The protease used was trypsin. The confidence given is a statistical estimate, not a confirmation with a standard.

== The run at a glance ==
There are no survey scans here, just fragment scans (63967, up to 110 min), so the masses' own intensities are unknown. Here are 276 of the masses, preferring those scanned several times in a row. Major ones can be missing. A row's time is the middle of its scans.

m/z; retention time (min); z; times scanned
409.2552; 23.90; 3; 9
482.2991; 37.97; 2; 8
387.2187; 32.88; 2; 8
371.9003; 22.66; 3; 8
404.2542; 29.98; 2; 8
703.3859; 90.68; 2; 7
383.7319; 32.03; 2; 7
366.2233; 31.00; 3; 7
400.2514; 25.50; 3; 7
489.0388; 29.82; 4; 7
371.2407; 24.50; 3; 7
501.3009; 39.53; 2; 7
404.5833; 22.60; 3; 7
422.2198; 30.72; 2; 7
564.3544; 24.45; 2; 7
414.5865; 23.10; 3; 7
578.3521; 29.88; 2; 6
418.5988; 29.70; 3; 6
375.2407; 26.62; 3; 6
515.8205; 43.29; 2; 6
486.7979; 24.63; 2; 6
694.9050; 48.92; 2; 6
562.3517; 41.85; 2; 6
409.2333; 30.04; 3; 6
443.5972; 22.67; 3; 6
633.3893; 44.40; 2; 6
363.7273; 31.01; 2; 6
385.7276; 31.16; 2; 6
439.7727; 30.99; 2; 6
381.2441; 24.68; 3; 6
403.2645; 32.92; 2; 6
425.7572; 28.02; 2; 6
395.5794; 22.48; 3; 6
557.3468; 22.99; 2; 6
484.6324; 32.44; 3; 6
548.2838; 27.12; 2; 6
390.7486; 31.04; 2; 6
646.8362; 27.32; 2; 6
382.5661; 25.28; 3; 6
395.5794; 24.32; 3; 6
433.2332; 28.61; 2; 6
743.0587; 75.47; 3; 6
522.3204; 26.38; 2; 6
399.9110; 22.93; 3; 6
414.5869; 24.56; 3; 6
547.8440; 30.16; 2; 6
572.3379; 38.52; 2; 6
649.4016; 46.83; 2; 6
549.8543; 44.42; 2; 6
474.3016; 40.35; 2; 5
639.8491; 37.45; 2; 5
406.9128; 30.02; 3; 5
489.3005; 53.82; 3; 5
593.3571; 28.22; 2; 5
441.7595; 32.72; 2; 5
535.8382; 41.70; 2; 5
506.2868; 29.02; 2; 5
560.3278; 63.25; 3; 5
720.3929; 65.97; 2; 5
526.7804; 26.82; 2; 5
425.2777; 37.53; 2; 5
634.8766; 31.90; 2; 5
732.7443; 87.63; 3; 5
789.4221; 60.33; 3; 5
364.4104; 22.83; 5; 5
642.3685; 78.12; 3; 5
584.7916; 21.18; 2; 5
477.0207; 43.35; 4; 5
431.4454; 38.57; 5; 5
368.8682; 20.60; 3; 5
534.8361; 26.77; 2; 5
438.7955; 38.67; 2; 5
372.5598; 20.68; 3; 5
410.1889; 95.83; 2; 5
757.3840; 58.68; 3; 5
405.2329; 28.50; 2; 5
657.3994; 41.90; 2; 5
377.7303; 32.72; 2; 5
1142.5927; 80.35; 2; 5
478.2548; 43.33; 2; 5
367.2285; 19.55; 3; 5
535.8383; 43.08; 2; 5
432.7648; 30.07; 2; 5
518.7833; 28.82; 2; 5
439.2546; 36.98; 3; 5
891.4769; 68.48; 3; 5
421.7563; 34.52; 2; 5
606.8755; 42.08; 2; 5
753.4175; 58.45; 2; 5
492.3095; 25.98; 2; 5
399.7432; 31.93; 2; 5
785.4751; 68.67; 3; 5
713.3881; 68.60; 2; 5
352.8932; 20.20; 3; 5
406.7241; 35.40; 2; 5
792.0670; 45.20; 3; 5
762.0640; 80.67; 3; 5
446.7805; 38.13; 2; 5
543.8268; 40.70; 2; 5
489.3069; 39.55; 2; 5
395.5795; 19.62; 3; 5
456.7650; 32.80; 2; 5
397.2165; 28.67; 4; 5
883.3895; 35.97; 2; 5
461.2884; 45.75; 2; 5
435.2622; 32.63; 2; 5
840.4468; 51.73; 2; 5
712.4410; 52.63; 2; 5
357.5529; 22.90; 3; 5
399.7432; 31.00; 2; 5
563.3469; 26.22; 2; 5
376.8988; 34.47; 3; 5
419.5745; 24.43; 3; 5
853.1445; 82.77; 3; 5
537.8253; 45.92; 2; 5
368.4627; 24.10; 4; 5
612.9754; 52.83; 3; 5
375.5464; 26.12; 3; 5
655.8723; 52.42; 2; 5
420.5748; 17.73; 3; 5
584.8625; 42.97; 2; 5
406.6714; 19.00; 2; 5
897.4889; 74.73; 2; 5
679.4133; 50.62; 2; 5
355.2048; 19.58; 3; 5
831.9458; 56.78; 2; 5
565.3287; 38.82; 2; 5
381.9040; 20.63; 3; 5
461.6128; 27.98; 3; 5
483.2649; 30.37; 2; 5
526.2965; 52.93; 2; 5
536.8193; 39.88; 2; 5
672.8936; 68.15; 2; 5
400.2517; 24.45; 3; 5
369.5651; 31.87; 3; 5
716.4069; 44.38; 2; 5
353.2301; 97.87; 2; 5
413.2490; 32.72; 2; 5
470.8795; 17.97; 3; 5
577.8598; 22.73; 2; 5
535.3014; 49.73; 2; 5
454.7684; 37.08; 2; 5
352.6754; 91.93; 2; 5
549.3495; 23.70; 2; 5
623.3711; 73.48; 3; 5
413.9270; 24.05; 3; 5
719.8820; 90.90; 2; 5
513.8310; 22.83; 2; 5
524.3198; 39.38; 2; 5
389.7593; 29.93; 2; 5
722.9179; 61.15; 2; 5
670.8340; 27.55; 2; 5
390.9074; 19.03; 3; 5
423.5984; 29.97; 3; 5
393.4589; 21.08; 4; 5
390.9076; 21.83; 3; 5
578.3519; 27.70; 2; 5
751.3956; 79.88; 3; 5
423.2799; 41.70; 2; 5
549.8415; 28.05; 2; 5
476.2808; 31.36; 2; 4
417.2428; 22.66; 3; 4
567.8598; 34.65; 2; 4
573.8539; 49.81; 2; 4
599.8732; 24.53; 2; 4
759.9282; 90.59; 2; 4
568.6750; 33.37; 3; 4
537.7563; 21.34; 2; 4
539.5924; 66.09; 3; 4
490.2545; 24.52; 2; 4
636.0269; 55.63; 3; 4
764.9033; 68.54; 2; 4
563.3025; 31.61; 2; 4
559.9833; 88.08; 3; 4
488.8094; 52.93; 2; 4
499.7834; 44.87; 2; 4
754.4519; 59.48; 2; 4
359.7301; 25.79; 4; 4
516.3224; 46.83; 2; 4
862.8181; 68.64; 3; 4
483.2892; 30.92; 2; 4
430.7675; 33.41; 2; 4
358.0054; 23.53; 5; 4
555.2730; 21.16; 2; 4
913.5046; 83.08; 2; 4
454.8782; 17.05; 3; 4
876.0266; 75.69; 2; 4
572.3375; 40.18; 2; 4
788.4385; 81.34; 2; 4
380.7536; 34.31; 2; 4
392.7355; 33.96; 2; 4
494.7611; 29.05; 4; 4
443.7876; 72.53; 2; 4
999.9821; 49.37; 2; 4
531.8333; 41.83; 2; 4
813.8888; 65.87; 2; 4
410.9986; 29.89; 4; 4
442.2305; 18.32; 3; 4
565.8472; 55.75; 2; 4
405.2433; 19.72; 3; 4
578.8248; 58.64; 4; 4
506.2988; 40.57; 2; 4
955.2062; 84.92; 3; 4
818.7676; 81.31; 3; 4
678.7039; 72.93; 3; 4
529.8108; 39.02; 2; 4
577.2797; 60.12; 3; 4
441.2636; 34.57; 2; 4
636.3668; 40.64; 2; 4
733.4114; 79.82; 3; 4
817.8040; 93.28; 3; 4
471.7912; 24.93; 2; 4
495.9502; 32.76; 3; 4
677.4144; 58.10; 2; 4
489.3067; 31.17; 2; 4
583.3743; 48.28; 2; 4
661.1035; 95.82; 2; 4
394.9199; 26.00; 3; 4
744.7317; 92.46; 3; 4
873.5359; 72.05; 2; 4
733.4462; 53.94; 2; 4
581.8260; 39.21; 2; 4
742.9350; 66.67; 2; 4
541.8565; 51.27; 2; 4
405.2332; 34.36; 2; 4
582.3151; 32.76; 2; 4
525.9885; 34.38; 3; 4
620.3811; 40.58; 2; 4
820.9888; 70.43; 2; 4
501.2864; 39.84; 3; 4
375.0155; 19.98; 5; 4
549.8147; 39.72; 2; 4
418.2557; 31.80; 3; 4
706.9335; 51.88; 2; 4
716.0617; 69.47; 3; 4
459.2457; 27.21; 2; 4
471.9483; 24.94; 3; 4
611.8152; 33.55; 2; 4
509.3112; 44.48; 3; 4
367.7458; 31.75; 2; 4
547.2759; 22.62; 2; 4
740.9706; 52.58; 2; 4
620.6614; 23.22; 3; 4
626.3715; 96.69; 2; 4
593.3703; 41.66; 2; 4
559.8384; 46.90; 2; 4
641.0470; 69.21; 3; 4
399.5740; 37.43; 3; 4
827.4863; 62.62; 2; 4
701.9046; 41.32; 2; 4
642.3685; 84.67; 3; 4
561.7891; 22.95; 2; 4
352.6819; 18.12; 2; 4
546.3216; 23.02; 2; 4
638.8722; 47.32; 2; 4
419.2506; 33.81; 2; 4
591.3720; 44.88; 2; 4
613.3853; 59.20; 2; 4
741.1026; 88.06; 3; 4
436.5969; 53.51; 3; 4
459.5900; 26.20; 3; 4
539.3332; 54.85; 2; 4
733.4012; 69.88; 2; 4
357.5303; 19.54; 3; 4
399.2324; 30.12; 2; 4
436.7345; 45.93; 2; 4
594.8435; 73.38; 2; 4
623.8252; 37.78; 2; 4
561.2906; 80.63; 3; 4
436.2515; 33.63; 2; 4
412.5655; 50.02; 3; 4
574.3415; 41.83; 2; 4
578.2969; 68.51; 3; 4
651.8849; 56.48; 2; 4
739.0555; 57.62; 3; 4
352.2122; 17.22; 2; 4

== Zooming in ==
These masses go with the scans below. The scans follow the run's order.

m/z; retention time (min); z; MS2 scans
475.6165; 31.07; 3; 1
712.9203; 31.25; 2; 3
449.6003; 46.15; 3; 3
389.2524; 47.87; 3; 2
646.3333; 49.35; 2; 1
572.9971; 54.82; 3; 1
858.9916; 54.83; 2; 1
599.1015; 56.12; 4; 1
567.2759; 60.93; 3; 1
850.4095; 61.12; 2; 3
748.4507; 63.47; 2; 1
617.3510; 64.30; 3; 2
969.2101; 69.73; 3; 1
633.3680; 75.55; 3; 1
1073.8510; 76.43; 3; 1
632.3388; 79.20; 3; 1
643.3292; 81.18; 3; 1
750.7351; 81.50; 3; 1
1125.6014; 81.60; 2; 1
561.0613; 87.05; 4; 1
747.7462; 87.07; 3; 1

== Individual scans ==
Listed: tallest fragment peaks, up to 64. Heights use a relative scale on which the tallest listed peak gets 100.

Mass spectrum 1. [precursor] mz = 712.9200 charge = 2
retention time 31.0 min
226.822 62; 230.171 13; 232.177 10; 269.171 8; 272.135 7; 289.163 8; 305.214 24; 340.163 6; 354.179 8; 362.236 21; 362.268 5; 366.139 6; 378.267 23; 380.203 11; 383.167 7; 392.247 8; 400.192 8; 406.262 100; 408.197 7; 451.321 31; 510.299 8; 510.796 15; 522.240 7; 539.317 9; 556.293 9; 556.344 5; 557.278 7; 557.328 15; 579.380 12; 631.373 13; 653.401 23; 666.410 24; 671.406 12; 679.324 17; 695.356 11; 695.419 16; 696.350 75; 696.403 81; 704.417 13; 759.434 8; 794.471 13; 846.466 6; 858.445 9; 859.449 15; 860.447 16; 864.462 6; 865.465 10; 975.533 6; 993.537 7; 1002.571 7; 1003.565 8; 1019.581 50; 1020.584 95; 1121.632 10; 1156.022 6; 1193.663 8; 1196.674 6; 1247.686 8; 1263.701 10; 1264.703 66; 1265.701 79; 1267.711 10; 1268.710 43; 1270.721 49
Ion assignments:
cleaved tag 305.214
PQQ internal 354.179
a1 378.267
b1 406.262
y1 451.321
y6++ 510.299
y2 579.380
b3 631.373
y3 666.410
b4 759.434
y4 794.471
b5 846.466
y6 1019.581
Peptide candidates:
- (+304.21)-TPQQSQK(+304.21) 95%

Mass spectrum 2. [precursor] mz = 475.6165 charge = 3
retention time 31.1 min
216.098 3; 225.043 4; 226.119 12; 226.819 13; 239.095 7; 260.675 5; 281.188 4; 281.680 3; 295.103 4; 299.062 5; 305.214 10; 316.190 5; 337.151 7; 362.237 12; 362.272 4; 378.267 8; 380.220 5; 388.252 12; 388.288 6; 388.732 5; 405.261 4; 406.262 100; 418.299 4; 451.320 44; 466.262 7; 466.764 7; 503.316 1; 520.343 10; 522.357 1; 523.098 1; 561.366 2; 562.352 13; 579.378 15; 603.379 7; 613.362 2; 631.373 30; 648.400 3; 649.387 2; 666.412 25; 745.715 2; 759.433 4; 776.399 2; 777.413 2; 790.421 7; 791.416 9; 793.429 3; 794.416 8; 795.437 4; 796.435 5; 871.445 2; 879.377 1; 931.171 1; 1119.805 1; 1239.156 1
Same neutral mass as scan 1, in a different charge state and at about the same time. The peaks in common include that scan's b1, b3, b4, y1, y2 and y3.
Ion assignments:
QS internal 216.098
PQ internal 226.119
y2-NH3++ 281.680
cleaved tag 305.214
a1 378.267
y4-H2O++ 388.732
b1 406.262
y1 451.320
b2 503.316
y2-H2O 561.366
y2-NH3 562.352
y2 579.378
a3 603.379
b3-H2O 613.362
b3 631.373
y3-H2O 648.400
y3-NH3 649.387
y3 666.412
b4 759.433
Peptide candidates:
- (+304.21)-TPQQSQK(+304.21) 99%

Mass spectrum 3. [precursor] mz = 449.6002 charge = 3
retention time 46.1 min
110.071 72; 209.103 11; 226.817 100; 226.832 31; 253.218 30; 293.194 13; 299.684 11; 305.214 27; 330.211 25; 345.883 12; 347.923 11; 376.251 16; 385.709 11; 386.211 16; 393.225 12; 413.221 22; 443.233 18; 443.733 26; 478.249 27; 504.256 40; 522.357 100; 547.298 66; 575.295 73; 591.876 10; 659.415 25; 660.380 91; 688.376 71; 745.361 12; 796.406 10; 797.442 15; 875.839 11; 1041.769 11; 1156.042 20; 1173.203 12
Ion assignments:
imm. H 110.071
HA internal 209.103
cleaved tag 305.214
y3++ 330.211
AIHA internal 393.225
b7++ 413.221
b4 504.256
y2 522.357
a5 547.298
b5 575.295
y3 659.415
a6 660.380
b6 688.376
Peptide candidates:
- RFAEAIHAK(+304.21) 98%

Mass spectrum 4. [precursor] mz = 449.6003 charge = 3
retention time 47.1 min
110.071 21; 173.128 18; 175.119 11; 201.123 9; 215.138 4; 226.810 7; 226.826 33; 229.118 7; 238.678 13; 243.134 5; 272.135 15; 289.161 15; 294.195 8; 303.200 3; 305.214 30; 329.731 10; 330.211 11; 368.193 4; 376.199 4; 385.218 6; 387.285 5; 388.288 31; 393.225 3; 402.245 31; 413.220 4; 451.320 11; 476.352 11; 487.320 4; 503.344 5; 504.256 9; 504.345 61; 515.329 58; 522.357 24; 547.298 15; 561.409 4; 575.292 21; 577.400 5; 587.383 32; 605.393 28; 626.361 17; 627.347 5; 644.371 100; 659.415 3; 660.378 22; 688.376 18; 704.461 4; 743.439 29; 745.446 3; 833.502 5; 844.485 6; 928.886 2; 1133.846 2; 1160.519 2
Same precursor as scan 3. Shared peaks include that scan's b4, b5, b6, b7++, y2, y3 and y3++.
Ion assignments:
imm. H 110.071
cleaved tag 305.214
y3++ 330.211
b7++ 413.220
y1 451.320
b4 504.256
y2-H2O 504.345
y2 522.357
a5 547.298
b5 575.292
y3 659.415
a6 660.378
b6 688.376
Peptide candidates:
- RFAEAIHAK(+304.21) 99%

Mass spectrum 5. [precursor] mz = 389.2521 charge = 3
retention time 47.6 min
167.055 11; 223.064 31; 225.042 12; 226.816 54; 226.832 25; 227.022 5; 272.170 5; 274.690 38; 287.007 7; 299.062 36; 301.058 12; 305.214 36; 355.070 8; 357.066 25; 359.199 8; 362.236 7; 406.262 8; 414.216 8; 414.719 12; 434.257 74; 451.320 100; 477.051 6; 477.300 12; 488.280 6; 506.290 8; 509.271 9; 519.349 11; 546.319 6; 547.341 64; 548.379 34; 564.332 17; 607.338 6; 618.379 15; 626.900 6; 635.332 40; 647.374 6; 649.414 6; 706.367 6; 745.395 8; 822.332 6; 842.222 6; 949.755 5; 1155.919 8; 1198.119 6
Ion assignments: nothing assigned
Peptide candidates: unidentified

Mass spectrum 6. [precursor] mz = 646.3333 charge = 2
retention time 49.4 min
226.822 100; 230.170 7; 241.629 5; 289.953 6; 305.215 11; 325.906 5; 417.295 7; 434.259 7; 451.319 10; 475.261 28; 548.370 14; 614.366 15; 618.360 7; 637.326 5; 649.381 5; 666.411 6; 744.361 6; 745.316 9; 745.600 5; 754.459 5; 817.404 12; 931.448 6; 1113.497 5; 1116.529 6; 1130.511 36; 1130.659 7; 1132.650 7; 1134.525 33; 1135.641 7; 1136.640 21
Ion assignments:
cleaved tag 305.215
b1 434.259
y4 475.261
precursor-H2O++ 637.326
b4 817.404
b5 931.448
Peptide candidates:
- (+304.21)-EGYYNSVR 55%

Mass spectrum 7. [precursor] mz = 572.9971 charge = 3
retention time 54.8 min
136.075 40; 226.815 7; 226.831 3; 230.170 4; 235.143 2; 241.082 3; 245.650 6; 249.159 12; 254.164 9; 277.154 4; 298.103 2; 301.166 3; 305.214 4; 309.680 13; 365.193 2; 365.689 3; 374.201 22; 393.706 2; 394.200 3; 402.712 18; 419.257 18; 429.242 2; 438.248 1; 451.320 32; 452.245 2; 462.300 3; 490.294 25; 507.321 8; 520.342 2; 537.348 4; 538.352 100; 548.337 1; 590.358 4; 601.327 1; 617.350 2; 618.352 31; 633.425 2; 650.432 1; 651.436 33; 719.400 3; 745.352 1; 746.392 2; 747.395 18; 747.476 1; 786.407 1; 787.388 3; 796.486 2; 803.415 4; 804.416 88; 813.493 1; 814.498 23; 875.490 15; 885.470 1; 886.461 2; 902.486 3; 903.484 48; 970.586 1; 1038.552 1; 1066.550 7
Ion assignments:
imm. Y 136.075
YL-CO internal 249.159
YL internal 277.154
cleaved tag 305.214
b1 419.257
y1 451.320
a2 462.300
b2 490.294
y2-H2O 520.342
y2 538.352
a3 590.358
b3-NH3 601.327
b3 618.352
y3-H2O 633.425
y3 651.436
a4 719.400
b4 747.395
b5-H2O 786.407
b5-NH3 787.388
y4-H2O 796.486
b5 804.416
y4 814.498
a6 875.490
b6-H2O 885.470
b6-NH3 886.461
b6 903.484
y6 970.586
a7 1038.552
b7 1066.550
Peptide candidates:
- (+304.21)-NAQEGVYLSK(+304.21) 99%

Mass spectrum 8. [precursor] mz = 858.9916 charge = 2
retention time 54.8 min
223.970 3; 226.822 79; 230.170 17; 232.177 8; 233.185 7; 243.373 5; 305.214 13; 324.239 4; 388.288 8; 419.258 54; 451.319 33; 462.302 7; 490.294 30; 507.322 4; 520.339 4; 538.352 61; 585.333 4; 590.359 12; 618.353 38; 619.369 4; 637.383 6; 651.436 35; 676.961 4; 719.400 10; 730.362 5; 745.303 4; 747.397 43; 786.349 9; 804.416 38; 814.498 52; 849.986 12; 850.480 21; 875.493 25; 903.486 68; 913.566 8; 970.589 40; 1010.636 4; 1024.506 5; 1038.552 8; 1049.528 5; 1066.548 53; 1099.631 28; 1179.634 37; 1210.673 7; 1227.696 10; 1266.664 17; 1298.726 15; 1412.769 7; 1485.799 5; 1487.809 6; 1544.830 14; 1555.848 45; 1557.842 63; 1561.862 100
The same neutral mass as scan 7, at another charge and at about the same time. Recurring here: scan 7's b5, b6, b7, y1, y2, y3, y4 and y6.
Ion assignments:
cleaved tag 305.214
b1 419.258
y1 451.319
a2 462.302
b2 490.294
y2-H2O 520.339
y2 538.352
a3 590.359
b3 618.353
y3 651.436
a4 719.400
b4-NH3 730.362
b4 747.397
b5 804.416
y4 814.498
precursor-H2O++ 849.986
precursor-NH3++ 850.480
a6 875.493
b6 903.486
y5 913.566
y6 970.589
a7 1038.552
b7-NH3 1049.528
b7 1066.548
y7 1099.631
b8 1179.634
y8-NH3 1210.673
y8 1227.696
b9 1266.664
y9 1298.726
Peptide candidates:
- (+304.21)-NAQEGVYLSK(+304.21) 99%

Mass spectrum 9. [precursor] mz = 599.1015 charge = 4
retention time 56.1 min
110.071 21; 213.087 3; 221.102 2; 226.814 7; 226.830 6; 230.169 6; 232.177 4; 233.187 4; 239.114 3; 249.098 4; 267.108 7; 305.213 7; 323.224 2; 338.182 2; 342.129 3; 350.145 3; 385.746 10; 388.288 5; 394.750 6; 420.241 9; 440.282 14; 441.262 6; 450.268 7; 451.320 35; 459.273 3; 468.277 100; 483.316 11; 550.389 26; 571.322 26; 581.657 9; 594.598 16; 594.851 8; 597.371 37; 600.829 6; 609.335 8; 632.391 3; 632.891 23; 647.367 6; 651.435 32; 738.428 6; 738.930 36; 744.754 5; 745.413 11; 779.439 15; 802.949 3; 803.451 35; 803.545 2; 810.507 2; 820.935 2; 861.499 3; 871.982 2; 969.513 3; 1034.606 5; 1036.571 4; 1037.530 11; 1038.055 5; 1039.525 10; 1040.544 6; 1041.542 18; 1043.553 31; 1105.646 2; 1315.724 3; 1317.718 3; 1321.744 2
Ion assignments:
imm. H 110.071
PD internal 213.087
HT-H2O internal 221.102
HT internal 239.114
EH-H2O internal 249.098
EH internal 267.108
cleaved tag 305.213
HTV internal 338.182
PDE internal 342.129
y4-H2O++ 385.746
y4++ 394.750
b1 420.241
y5-H2O++ 450.268
y1 451.320
y5++ 459.273
b3++ 483.316
y2 550.389
b10+++ 581.657
precursor-H2O++++ 594.598
precursor-H2O++++ M+1 594.851
b5++ 597.371
y8++ 600.829
b6++ 632.891
y3 651.435
b8++ 738.930
b9++ 803.451
b10++ 871.982
Peptide candidates:
- (+304.21)-DLK(+304.21)IDAPDEHTVK(+304.21) 99%

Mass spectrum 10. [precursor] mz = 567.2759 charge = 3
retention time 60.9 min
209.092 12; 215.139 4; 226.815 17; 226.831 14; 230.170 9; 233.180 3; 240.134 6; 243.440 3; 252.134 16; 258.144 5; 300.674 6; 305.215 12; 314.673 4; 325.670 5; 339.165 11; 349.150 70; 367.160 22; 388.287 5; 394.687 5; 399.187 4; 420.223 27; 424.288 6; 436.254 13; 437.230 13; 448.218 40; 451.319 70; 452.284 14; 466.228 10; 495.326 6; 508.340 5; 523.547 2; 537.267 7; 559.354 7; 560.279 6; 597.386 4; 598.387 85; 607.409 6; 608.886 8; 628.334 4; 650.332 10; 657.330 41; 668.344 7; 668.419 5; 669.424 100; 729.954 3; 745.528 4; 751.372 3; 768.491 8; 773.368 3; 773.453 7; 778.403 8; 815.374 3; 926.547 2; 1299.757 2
Ion assignments:
cleaved tag 305.215
b1 436.254
y5 560.279
b3-H2O 650.332
y6 657.330
b3 668.344
b4 815.374
Peptide candidates:
- (+304.21)-MMTM(+15.99)LDPANAER 90%

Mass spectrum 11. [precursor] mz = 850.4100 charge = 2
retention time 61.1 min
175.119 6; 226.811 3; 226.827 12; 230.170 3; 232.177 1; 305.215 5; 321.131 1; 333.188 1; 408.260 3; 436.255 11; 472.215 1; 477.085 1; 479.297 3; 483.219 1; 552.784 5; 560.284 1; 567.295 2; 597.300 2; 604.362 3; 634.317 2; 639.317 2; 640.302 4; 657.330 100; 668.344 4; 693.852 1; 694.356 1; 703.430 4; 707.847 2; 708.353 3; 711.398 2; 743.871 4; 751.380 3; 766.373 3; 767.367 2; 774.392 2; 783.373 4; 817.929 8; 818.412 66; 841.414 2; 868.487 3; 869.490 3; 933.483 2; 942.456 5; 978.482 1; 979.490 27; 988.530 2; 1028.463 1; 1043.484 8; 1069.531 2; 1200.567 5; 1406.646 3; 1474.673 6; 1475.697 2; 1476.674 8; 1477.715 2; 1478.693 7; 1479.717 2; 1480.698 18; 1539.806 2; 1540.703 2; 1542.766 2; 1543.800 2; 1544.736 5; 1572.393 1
The same neutral mass as scan 10, in a different charge state and at about the same time. Shared peaks include scan 10's b1, b3, y5 and y6.
Ion assignments:
y1 175.119
cleaved tag 305.215
a1 408.260
b1 436.255
y4-NH3 472.215
PANAE internal 483.219
y5 560.284
b2 567.295
y6-H2O 639.317
y6-NH3 640.302
y6 657.330
b3 668.344
b4-CH4SO 751.380
precursor-CH4SO++ 818.412
precursor-H2O++ 841.414
b6-CH4SO 979.490
b6 1043.484
y10-CH4SO 1069.531
y11-CH4SO 1200.567
Peptide candidates:
- (+304.21)-MMTM(+15.99)LDPANAER 99%

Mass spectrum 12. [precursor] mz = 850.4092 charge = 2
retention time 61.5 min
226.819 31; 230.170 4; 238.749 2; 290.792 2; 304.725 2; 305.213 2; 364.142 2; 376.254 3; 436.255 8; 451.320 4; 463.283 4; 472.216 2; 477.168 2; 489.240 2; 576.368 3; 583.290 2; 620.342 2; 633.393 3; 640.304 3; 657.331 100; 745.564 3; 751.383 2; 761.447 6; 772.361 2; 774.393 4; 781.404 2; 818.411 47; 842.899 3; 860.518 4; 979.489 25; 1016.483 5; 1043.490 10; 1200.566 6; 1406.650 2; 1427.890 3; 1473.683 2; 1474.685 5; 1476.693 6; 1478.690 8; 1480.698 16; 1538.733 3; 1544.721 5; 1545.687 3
Same precursor as scan 11 and at about the same time. A modification may sit on another residue here, which would move the fragments between the two sites. Recurring here: scan 11's b1, b6 and y6.
Ion assignments:
cleaved tag 305.213
b1 436.255
y4-NH3 472.216
y4 489.240
b2 583.290
b3-CH4SO 620.342
y6-NH3 640.304
y6 657.331
b4-CH4SO 751.383
y7 772.361
precursor-CH4SO++ 818.411
b6-CH4SO 979.489
y9 1016.483
b6 1043.490
y11-CH4SO 1200.566
Peptide candidates:
- (+304.21)-MM(+15.99)TMLDPANAER 95%

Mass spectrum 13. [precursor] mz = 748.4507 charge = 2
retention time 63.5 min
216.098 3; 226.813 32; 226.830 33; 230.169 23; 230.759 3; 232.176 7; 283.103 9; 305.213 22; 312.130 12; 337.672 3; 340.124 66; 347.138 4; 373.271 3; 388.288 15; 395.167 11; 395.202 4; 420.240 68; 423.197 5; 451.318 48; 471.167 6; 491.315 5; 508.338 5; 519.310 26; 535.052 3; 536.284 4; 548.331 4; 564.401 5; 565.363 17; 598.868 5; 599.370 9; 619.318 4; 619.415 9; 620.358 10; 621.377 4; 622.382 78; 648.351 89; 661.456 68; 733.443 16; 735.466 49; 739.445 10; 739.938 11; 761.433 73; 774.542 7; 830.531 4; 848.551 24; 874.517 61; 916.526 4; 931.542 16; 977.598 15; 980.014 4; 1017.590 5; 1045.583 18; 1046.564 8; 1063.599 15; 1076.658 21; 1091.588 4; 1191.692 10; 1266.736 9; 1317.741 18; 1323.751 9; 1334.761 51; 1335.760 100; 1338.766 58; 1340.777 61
Ion assignments:
cleaved tag 305.213
b1 420.240
y1 451.318
a2 491.315
b2 519.310
y2-NH3 548.331
y2 565.363
a3 620.358
y3 622.382
b3 648.351
a4 733.443
y4 735.466
precursor-H2O++ 739.445
precursor-NH3++ 739.938
b4 761.433
y5 848.551
b5 874.517
b6 931.542
y6 977.598
a7 1017.590
b7 1045.583
y7 1076.658
Peptide candidates:
- (+304.21)-DVEILGNK(+304.21) 99%

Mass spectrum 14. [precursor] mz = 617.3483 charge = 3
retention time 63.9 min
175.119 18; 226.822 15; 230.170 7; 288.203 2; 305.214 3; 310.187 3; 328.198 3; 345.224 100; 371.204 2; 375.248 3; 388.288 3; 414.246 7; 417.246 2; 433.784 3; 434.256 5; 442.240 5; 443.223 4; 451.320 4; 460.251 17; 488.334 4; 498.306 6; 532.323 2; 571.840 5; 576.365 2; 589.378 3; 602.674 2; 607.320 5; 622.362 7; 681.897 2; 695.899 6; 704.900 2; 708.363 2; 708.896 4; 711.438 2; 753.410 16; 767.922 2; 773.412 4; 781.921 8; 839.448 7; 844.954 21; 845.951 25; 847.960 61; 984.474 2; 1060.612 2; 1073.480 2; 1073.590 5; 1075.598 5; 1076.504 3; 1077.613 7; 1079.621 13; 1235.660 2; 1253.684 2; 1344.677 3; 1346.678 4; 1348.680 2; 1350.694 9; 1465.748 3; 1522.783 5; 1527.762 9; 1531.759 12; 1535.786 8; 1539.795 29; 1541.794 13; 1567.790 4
Ion assignments:
y1 175.119
y2 288.203
cleaved tag 305.214
y3-NH3 328.198
y3 345.224
b2++ 433.784
b1 434.256
y4-H2O 442.240
y4-NH3 443.223
y4 460.251
b3++ 498.306
b4++ 571.840
y5 607.320
b5++ 622.362
b6++ 695.899
y6 708.363
y9++ 708.896
b7++ 753.410
b8-NH3++ 773.412
b8++ 781.921
y8 984.474
Peptide candidates:
- (+304.21)-EK(+304.21)EFTFN(+0.98)GIR 99%

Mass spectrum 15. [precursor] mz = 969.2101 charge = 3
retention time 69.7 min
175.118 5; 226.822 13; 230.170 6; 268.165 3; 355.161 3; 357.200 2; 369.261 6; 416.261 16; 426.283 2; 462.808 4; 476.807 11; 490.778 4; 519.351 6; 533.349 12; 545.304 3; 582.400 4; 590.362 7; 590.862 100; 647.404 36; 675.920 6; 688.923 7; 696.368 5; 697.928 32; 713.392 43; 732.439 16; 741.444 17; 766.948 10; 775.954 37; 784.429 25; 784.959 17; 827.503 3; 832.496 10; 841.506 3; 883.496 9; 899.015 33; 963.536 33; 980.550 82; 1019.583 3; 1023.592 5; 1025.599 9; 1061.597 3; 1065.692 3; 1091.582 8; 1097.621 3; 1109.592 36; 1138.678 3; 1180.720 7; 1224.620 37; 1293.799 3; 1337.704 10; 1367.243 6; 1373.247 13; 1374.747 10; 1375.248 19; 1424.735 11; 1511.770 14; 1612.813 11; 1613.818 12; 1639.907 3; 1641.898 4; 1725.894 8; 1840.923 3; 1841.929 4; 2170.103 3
Ion assignments:
y1 175.118
PVA internal 268.165
PAEG internal 355.161
y7++ 357.200
b1++ 369.261
y4 416.261
b3++ 426.283
b4++ 476.807
y10++ 490.778
b5++ 533.349
y5 545.304
b6++ 590.862
b7++ 647.404
b8-H2O++ 688.923
y7-NH3 696.368
b8++ 697.928
y7 713.392
b9-H2O++ 732.439
b9++ 741.444
b10-H2O++ 775.954
y8 784.429
b10++ 784.959
b11-H2O++ 832.496
b11++ 841.506
y9 883.496
b12++ 899.015
b13++ 963.536
y10 980.550
b15++ 1061.597
b5 1065.692
y11-H2O 1091.582
y11 1109.592
b6 1180.720
y12 1224.620
b7 1293.799
y13 1337.704
y14 1424.735
y15 1511.770
y16 1612.813
y16 M+1 1613.818
y17 1725.894
y18 1840.923
y18 M+1 1841.929
Peptide candidates:
- (+304.21)-K(+304.21)GGTIDITSSIDEPVAPAEGIAR 99%

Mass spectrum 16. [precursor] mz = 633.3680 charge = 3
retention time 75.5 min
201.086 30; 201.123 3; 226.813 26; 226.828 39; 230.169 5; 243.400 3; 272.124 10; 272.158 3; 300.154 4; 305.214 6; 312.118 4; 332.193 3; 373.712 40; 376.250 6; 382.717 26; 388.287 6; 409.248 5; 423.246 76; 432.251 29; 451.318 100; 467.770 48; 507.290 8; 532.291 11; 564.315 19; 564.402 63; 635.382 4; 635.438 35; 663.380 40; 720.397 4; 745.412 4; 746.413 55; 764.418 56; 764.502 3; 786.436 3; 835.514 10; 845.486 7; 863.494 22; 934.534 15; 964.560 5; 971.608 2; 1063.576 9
Ion assignments:
AE internal 201.086
VT internal 201.123
AEA internal 272.124
TVA internal 272.158
VAE internal 300.154
cleaved tag 305.214
b1 376.250
y1 451.318
b2 507.290
b3 564.315
y2 564.402
a4 635.382
y3 635.438
b4 663.380
b5-H2O 746.413
y5 835.514
b6-H2O 845.486
b6 863.494
b7 934.534
y6 964.560
b8 1063.576
Peptide candidates:
- (+304.21)-AMGVTVAEAEALK(+304.21) 99%

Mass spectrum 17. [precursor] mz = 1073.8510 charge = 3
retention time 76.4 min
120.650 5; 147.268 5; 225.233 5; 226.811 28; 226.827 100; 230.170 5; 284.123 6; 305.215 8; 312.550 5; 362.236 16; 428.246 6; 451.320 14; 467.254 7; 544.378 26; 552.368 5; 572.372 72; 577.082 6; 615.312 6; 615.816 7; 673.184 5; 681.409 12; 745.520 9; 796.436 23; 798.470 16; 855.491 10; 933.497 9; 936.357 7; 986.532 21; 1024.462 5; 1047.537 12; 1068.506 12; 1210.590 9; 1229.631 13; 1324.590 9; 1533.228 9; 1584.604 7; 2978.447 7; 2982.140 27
Ion assignments:
PEG internal 284.123
cleaved tag 305.215
b1 362.236
y1 451.320
y5++ 467.254
a3 544.378
y2 552.368
b3 572.372
y3 681.409
y4 796.436
b5 798.470
b6 855.491
y5 933.497
b7 986.532
y15++ 1024.462
y6 1047.537
y7 1210.590
b9 1229.631
y20++ 1324.590
Peptide candidates:
- (+304.21)-GPIPEGMWGYDATAMQYNHDETK(+304.21) 99%

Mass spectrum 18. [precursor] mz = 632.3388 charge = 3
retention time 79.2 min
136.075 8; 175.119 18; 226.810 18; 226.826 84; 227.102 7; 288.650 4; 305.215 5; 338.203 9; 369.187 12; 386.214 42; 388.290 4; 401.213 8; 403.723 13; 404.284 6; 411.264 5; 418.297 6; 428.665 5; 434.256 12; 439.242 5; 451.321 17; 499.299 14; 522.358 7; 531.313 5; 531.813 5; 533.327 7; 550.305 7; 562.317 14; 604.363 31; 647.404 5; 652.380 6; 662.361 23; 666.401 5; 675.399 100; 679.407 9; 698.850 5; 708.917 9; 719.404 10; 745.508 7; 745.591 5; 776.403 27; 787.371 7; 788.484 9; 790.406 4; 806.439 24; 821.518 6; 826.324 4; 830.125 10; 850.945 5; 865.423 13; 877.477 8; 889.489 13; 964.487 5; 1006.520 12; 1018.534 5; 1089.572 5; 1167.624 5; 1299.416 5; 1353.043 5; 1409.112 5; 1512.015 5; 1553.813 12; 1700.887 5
Ion assignments:
imm. Y 136.075
y1 175.119
cleaved tag 305.215
y3-NH3 369.187
y3 386.214
b1 404.284
y4 499.299
b2 533.327
b3 604.363
a4 647.404
y5 662.361
b4 675.399
y6 776.403
b5 806.439
b6 877.477
y7 889.489
b7 1006.520
y8 1018.534
y9 1089.572
Peptide candidates:
- (+304.21)-VEAAMAELNYIPNR 99%

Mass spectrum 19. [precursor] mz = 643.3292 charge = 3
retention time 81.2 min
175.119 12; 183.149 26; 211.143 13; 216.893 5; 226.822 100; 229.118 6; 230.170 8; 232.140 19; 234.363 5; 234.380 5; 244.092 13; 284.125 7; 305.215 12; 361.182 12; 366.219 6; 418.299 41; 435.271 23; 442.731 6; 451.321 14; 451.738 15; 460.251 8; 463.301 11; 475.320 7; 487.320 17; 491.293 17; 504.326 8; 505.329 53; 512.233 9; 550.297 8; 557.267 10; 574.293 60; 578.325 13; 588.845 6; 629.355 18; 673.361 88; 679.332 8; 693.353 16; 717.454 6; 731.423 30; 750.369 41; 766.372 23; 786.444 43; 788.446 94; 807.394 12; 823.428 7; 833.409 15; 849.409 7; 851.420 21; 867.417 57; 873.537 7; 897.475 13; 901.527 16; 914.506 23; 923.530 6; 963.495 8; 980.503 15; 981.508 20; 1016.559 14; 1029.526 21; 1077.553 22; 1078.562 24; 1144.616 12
Ion assignments:
y1 175.119
cleaved tag 305.215
y3 435.271
a1 463.301
b1 491.293
y4 550.297
b2 578.325
b3 693.353
b4 750.369
y6 766.372
a5 823.428
b5-H2O 833.409
y7-H2O 849.409
b5 851.420
y7 867.417
y8 980.503
y9 1077.553
y9 M+1 1078.562
Peptide candidates:
- (+304.21)-WSDGTPLTSEDFLR 99%
Further peaks fit a co-eluting peptide: (+304.21)-ISPEGLDQLVNVEGR, charge 3, m/z 644.02; its peaks: y2 232.140, y3 361.182, y4 460.251, b2 505.329, y5 574.293, y6 673.361, b4 731.423, y7 786.444, b5 788.446, b6 901.527, y8 914.506, b7 1016.559, y9 1029.526, b8 1144.616

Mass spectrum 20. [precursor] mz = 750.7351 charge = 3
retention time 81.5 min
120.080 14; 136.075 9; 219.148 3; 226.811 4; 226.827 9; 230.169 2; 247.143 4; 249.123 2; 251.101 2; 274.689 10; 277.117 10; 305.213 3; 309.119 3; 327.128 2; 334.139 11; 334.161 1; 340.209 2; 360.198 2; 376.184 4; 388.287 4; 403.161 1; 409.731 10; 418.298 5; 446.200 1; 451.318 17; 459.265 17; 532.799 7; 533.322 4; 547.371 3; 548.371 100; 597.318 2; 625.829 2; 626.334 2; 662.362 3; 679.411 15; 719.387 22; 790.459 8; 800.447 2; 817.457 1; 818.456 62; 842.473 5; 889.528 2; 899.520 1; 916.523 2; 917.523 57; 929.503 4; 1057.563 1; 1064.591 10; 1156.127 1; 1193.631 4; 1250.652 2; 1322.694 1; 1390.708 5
Ion assignments:
imm. F 120.080
imm. Y 136.075
VF-CO internal 219.148
VF internal 247.143
FE-CO internal 249.123
SY internal 251.101
y2++ 274.689
FE internal 277.117
cleaved tag 305.213
FEG internal 334.139
y3++ 340.209
VFE internal 376.184
b1 418.298
y1 451.318
b2 533.322
y2 548.371
b3 662.362
y3 679.411
b4 719.387
a5 790.459
b5-H2O 800.447
b5 818.456
y4 842.473
a6 889.528
b6-H2O 899.520
b6 917.523
y5 929.503
y7 1057.563
b7 1064.591
b8 1193.631
b9 1250.652
b11-H2O 1390.708
Peptide candidates:
- (+304.21)-IDEGVVFEGASYMPK(+304.21) 99%

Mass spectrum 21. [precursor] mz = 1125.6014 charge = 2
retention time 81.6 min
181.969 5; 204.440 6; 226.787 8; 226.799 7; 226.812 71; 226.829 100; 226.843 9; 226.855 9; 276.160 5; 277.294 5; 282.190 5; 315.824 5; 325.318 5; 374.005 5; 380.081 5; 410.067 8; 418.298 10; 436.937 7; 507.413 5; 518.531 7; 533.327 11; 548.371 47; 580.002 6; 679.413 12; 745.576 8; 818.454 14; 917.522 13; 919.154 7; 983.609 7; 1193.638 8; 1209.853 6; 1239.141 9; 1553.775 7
Same neutral mass as scan 20, in a different charge state and at about the same time. Recurring here: scan 20's b1, b2, b5, b6, b8, y2 and y3.
Ion assignments:
b1 418.298
b2 533.327
y2 548.371
y3 679.413
b5 818.454
b6 917.522
b8 1193.638
b12-H2O 1553.775
Peptide candidates:
- (+304.21)-IDEGVVFEGASYMPK(+304.21) 99%

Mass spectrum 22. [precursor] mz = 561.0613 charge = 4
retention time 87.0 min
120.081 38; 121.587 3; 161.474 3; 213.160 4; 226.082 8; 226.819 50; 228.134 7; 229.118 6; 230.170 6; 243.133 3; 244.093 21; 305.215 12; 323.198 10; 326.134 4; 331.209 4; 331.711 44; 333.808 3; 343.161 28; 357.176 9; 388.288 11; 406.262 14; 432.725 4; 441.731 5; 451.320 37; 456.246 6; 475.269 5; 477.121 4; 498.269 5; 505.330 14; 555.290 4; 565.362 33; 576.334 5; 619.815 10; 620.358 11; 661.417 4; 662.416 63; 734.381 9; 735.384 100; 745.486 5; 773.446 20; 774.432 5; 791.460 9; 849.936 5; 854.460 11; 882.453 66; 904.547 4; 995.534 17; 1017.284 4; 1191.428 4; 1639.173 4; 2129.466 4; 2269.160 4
Ion assignments:
imm. F 120.081
VI internal 213.160
NE-H2O internal 226.082
IN internal 228.134
EV internal 229.118
IE internal 243.133
NE internal 244.093
cleaved tag 305.215
y3-NH3++ 323.198
y3++ 331.711
NEV internal 343.161
INE internal 357.176
b1 406.262
y1 451.320
INEV internal 456.246
b2 505.330
y2 565.362
b3 620.358
y3 662.416
b4 735.384
y4-H2O 773.446
y4-NH3 774.432
y4 791.460
a5 854.460
b5 882.453
y5 904.547
b6 995.534
Peptide candidates:
- (+304.21)-TVDDFINEVIEPNK(+304.21) 99%

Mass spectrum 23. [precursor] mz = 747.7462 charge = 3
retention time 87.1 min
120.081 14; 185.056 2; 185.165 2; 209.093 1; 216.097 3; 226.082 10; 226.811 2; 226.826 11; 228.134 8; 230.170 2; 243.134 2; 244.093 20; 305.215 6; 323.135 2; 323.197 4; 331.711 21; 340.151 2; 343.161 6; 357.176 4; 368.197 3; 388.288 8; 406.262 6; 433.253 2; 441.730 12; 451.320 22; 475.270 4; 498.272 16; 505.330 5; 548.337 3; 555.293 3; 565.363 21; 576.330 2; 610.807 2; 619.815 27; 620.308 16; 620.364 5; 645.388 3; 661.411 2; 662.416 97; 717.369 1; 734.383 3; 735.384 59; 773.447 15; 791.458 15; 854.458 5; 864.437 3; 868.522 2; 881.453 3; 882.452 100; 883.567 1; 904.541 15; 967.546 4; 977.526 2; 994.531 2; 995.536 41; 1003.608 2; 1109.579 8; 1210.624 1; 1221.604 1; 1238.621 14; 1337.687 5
Same neutral mass as scan 22, at another charge and at about the same time. The peaks in common include that scan's b5, b6, y1, y2, y3, y3++, y4 and y5.
Ion assignments:
imm. F 120.081
NE-CO internal 216.097
NE-H2O internal 226.082
IN internal 228.134
IE internal 243.134
NE internal 244.093
cleaved tag 305.215
y3-NH3++ 323.197
y3++ 331.711
NEV internal 343.161
INE internal 357.176
b1 406.262
y1 451.320
b2 505.330
y2-NH3 548.337
y2 565.363
y3-NH3 645.388
y3 662.416
b4-H2O 717.369
b4 735.384
y4-H2O 773.447
y4 791.458
a5 854.458
b5-H2O 864.437
b5 882.452
y5 904.541
a6 967.546
b6-H2O 977.526
b6 995.536
y6 1003.608
b7 1109.579
a8 1210.624
b8-NH3 1221.604
b8 1238.621
b9 1337.687
Peptide candidates:
- (+304.21)-TVDDFINEVIEPNK(+304.21) 99%

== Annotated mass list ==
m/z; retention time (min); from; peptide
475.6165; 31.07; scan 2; (+304.21)-TPQQSQK(+304.21)
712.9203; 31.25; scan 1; (+304.21)-TPQQSQK(+304.21)
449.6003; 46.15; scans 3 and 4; RFAEAIHAK(+304.21)
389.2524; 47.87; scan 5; unknown
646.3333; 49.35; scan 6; (+304.21)-EGYYNSVR (uncertain)
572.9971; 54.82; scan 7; (+304.21)-NAQEGVYLSK(+304.21)
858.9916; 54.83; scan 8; (+304.21)-NAQEGVYLSK(+304.21)
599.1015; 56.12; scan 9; (+304.21)-DLK(+304.21)IDAPDEHTVK(+304.21)
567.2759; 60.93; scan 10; (+304.21)-MMTM(+15.99)LDPANAER
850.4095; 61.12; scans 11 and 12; (+304.21)-MMTM(+15.99)LDPANAER
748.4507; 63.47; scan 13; (+304.21)-DVEILGNK(+304.21)
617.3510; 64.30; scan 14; (+304.21)-EK(+304.21)EFTFN(+0.98)GIR
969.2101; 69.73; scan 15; (+304.21)-K(+304.21)GGTIDITSSIDEPVAPAEGIAR
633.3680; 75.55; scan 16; (+304.21)-AMGVTVAEAEALK(+304.21)
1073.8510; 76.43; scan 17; (+304.21)-GPIPEGMWGYDATAMQYNHDETK(+304.21)
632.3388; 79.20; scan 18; (+304.21)-VEAAMAELNYIPNR
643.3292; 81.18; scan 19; (+304.21)-WSDGTPLTSEDFLR
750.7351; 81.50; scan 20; (+304.21)-IDEGVVFEGASYMPK(+304.21)
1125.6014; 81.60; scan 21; (+304.21)-IDEGVVFEGASYMPK(+304.21)
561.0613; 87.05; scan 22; (+304.21)-TVDDFINEVIEPNK(+304.21)
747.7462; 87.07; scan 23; (+304.21)-TVDDFINEVIEPNK(+304.21)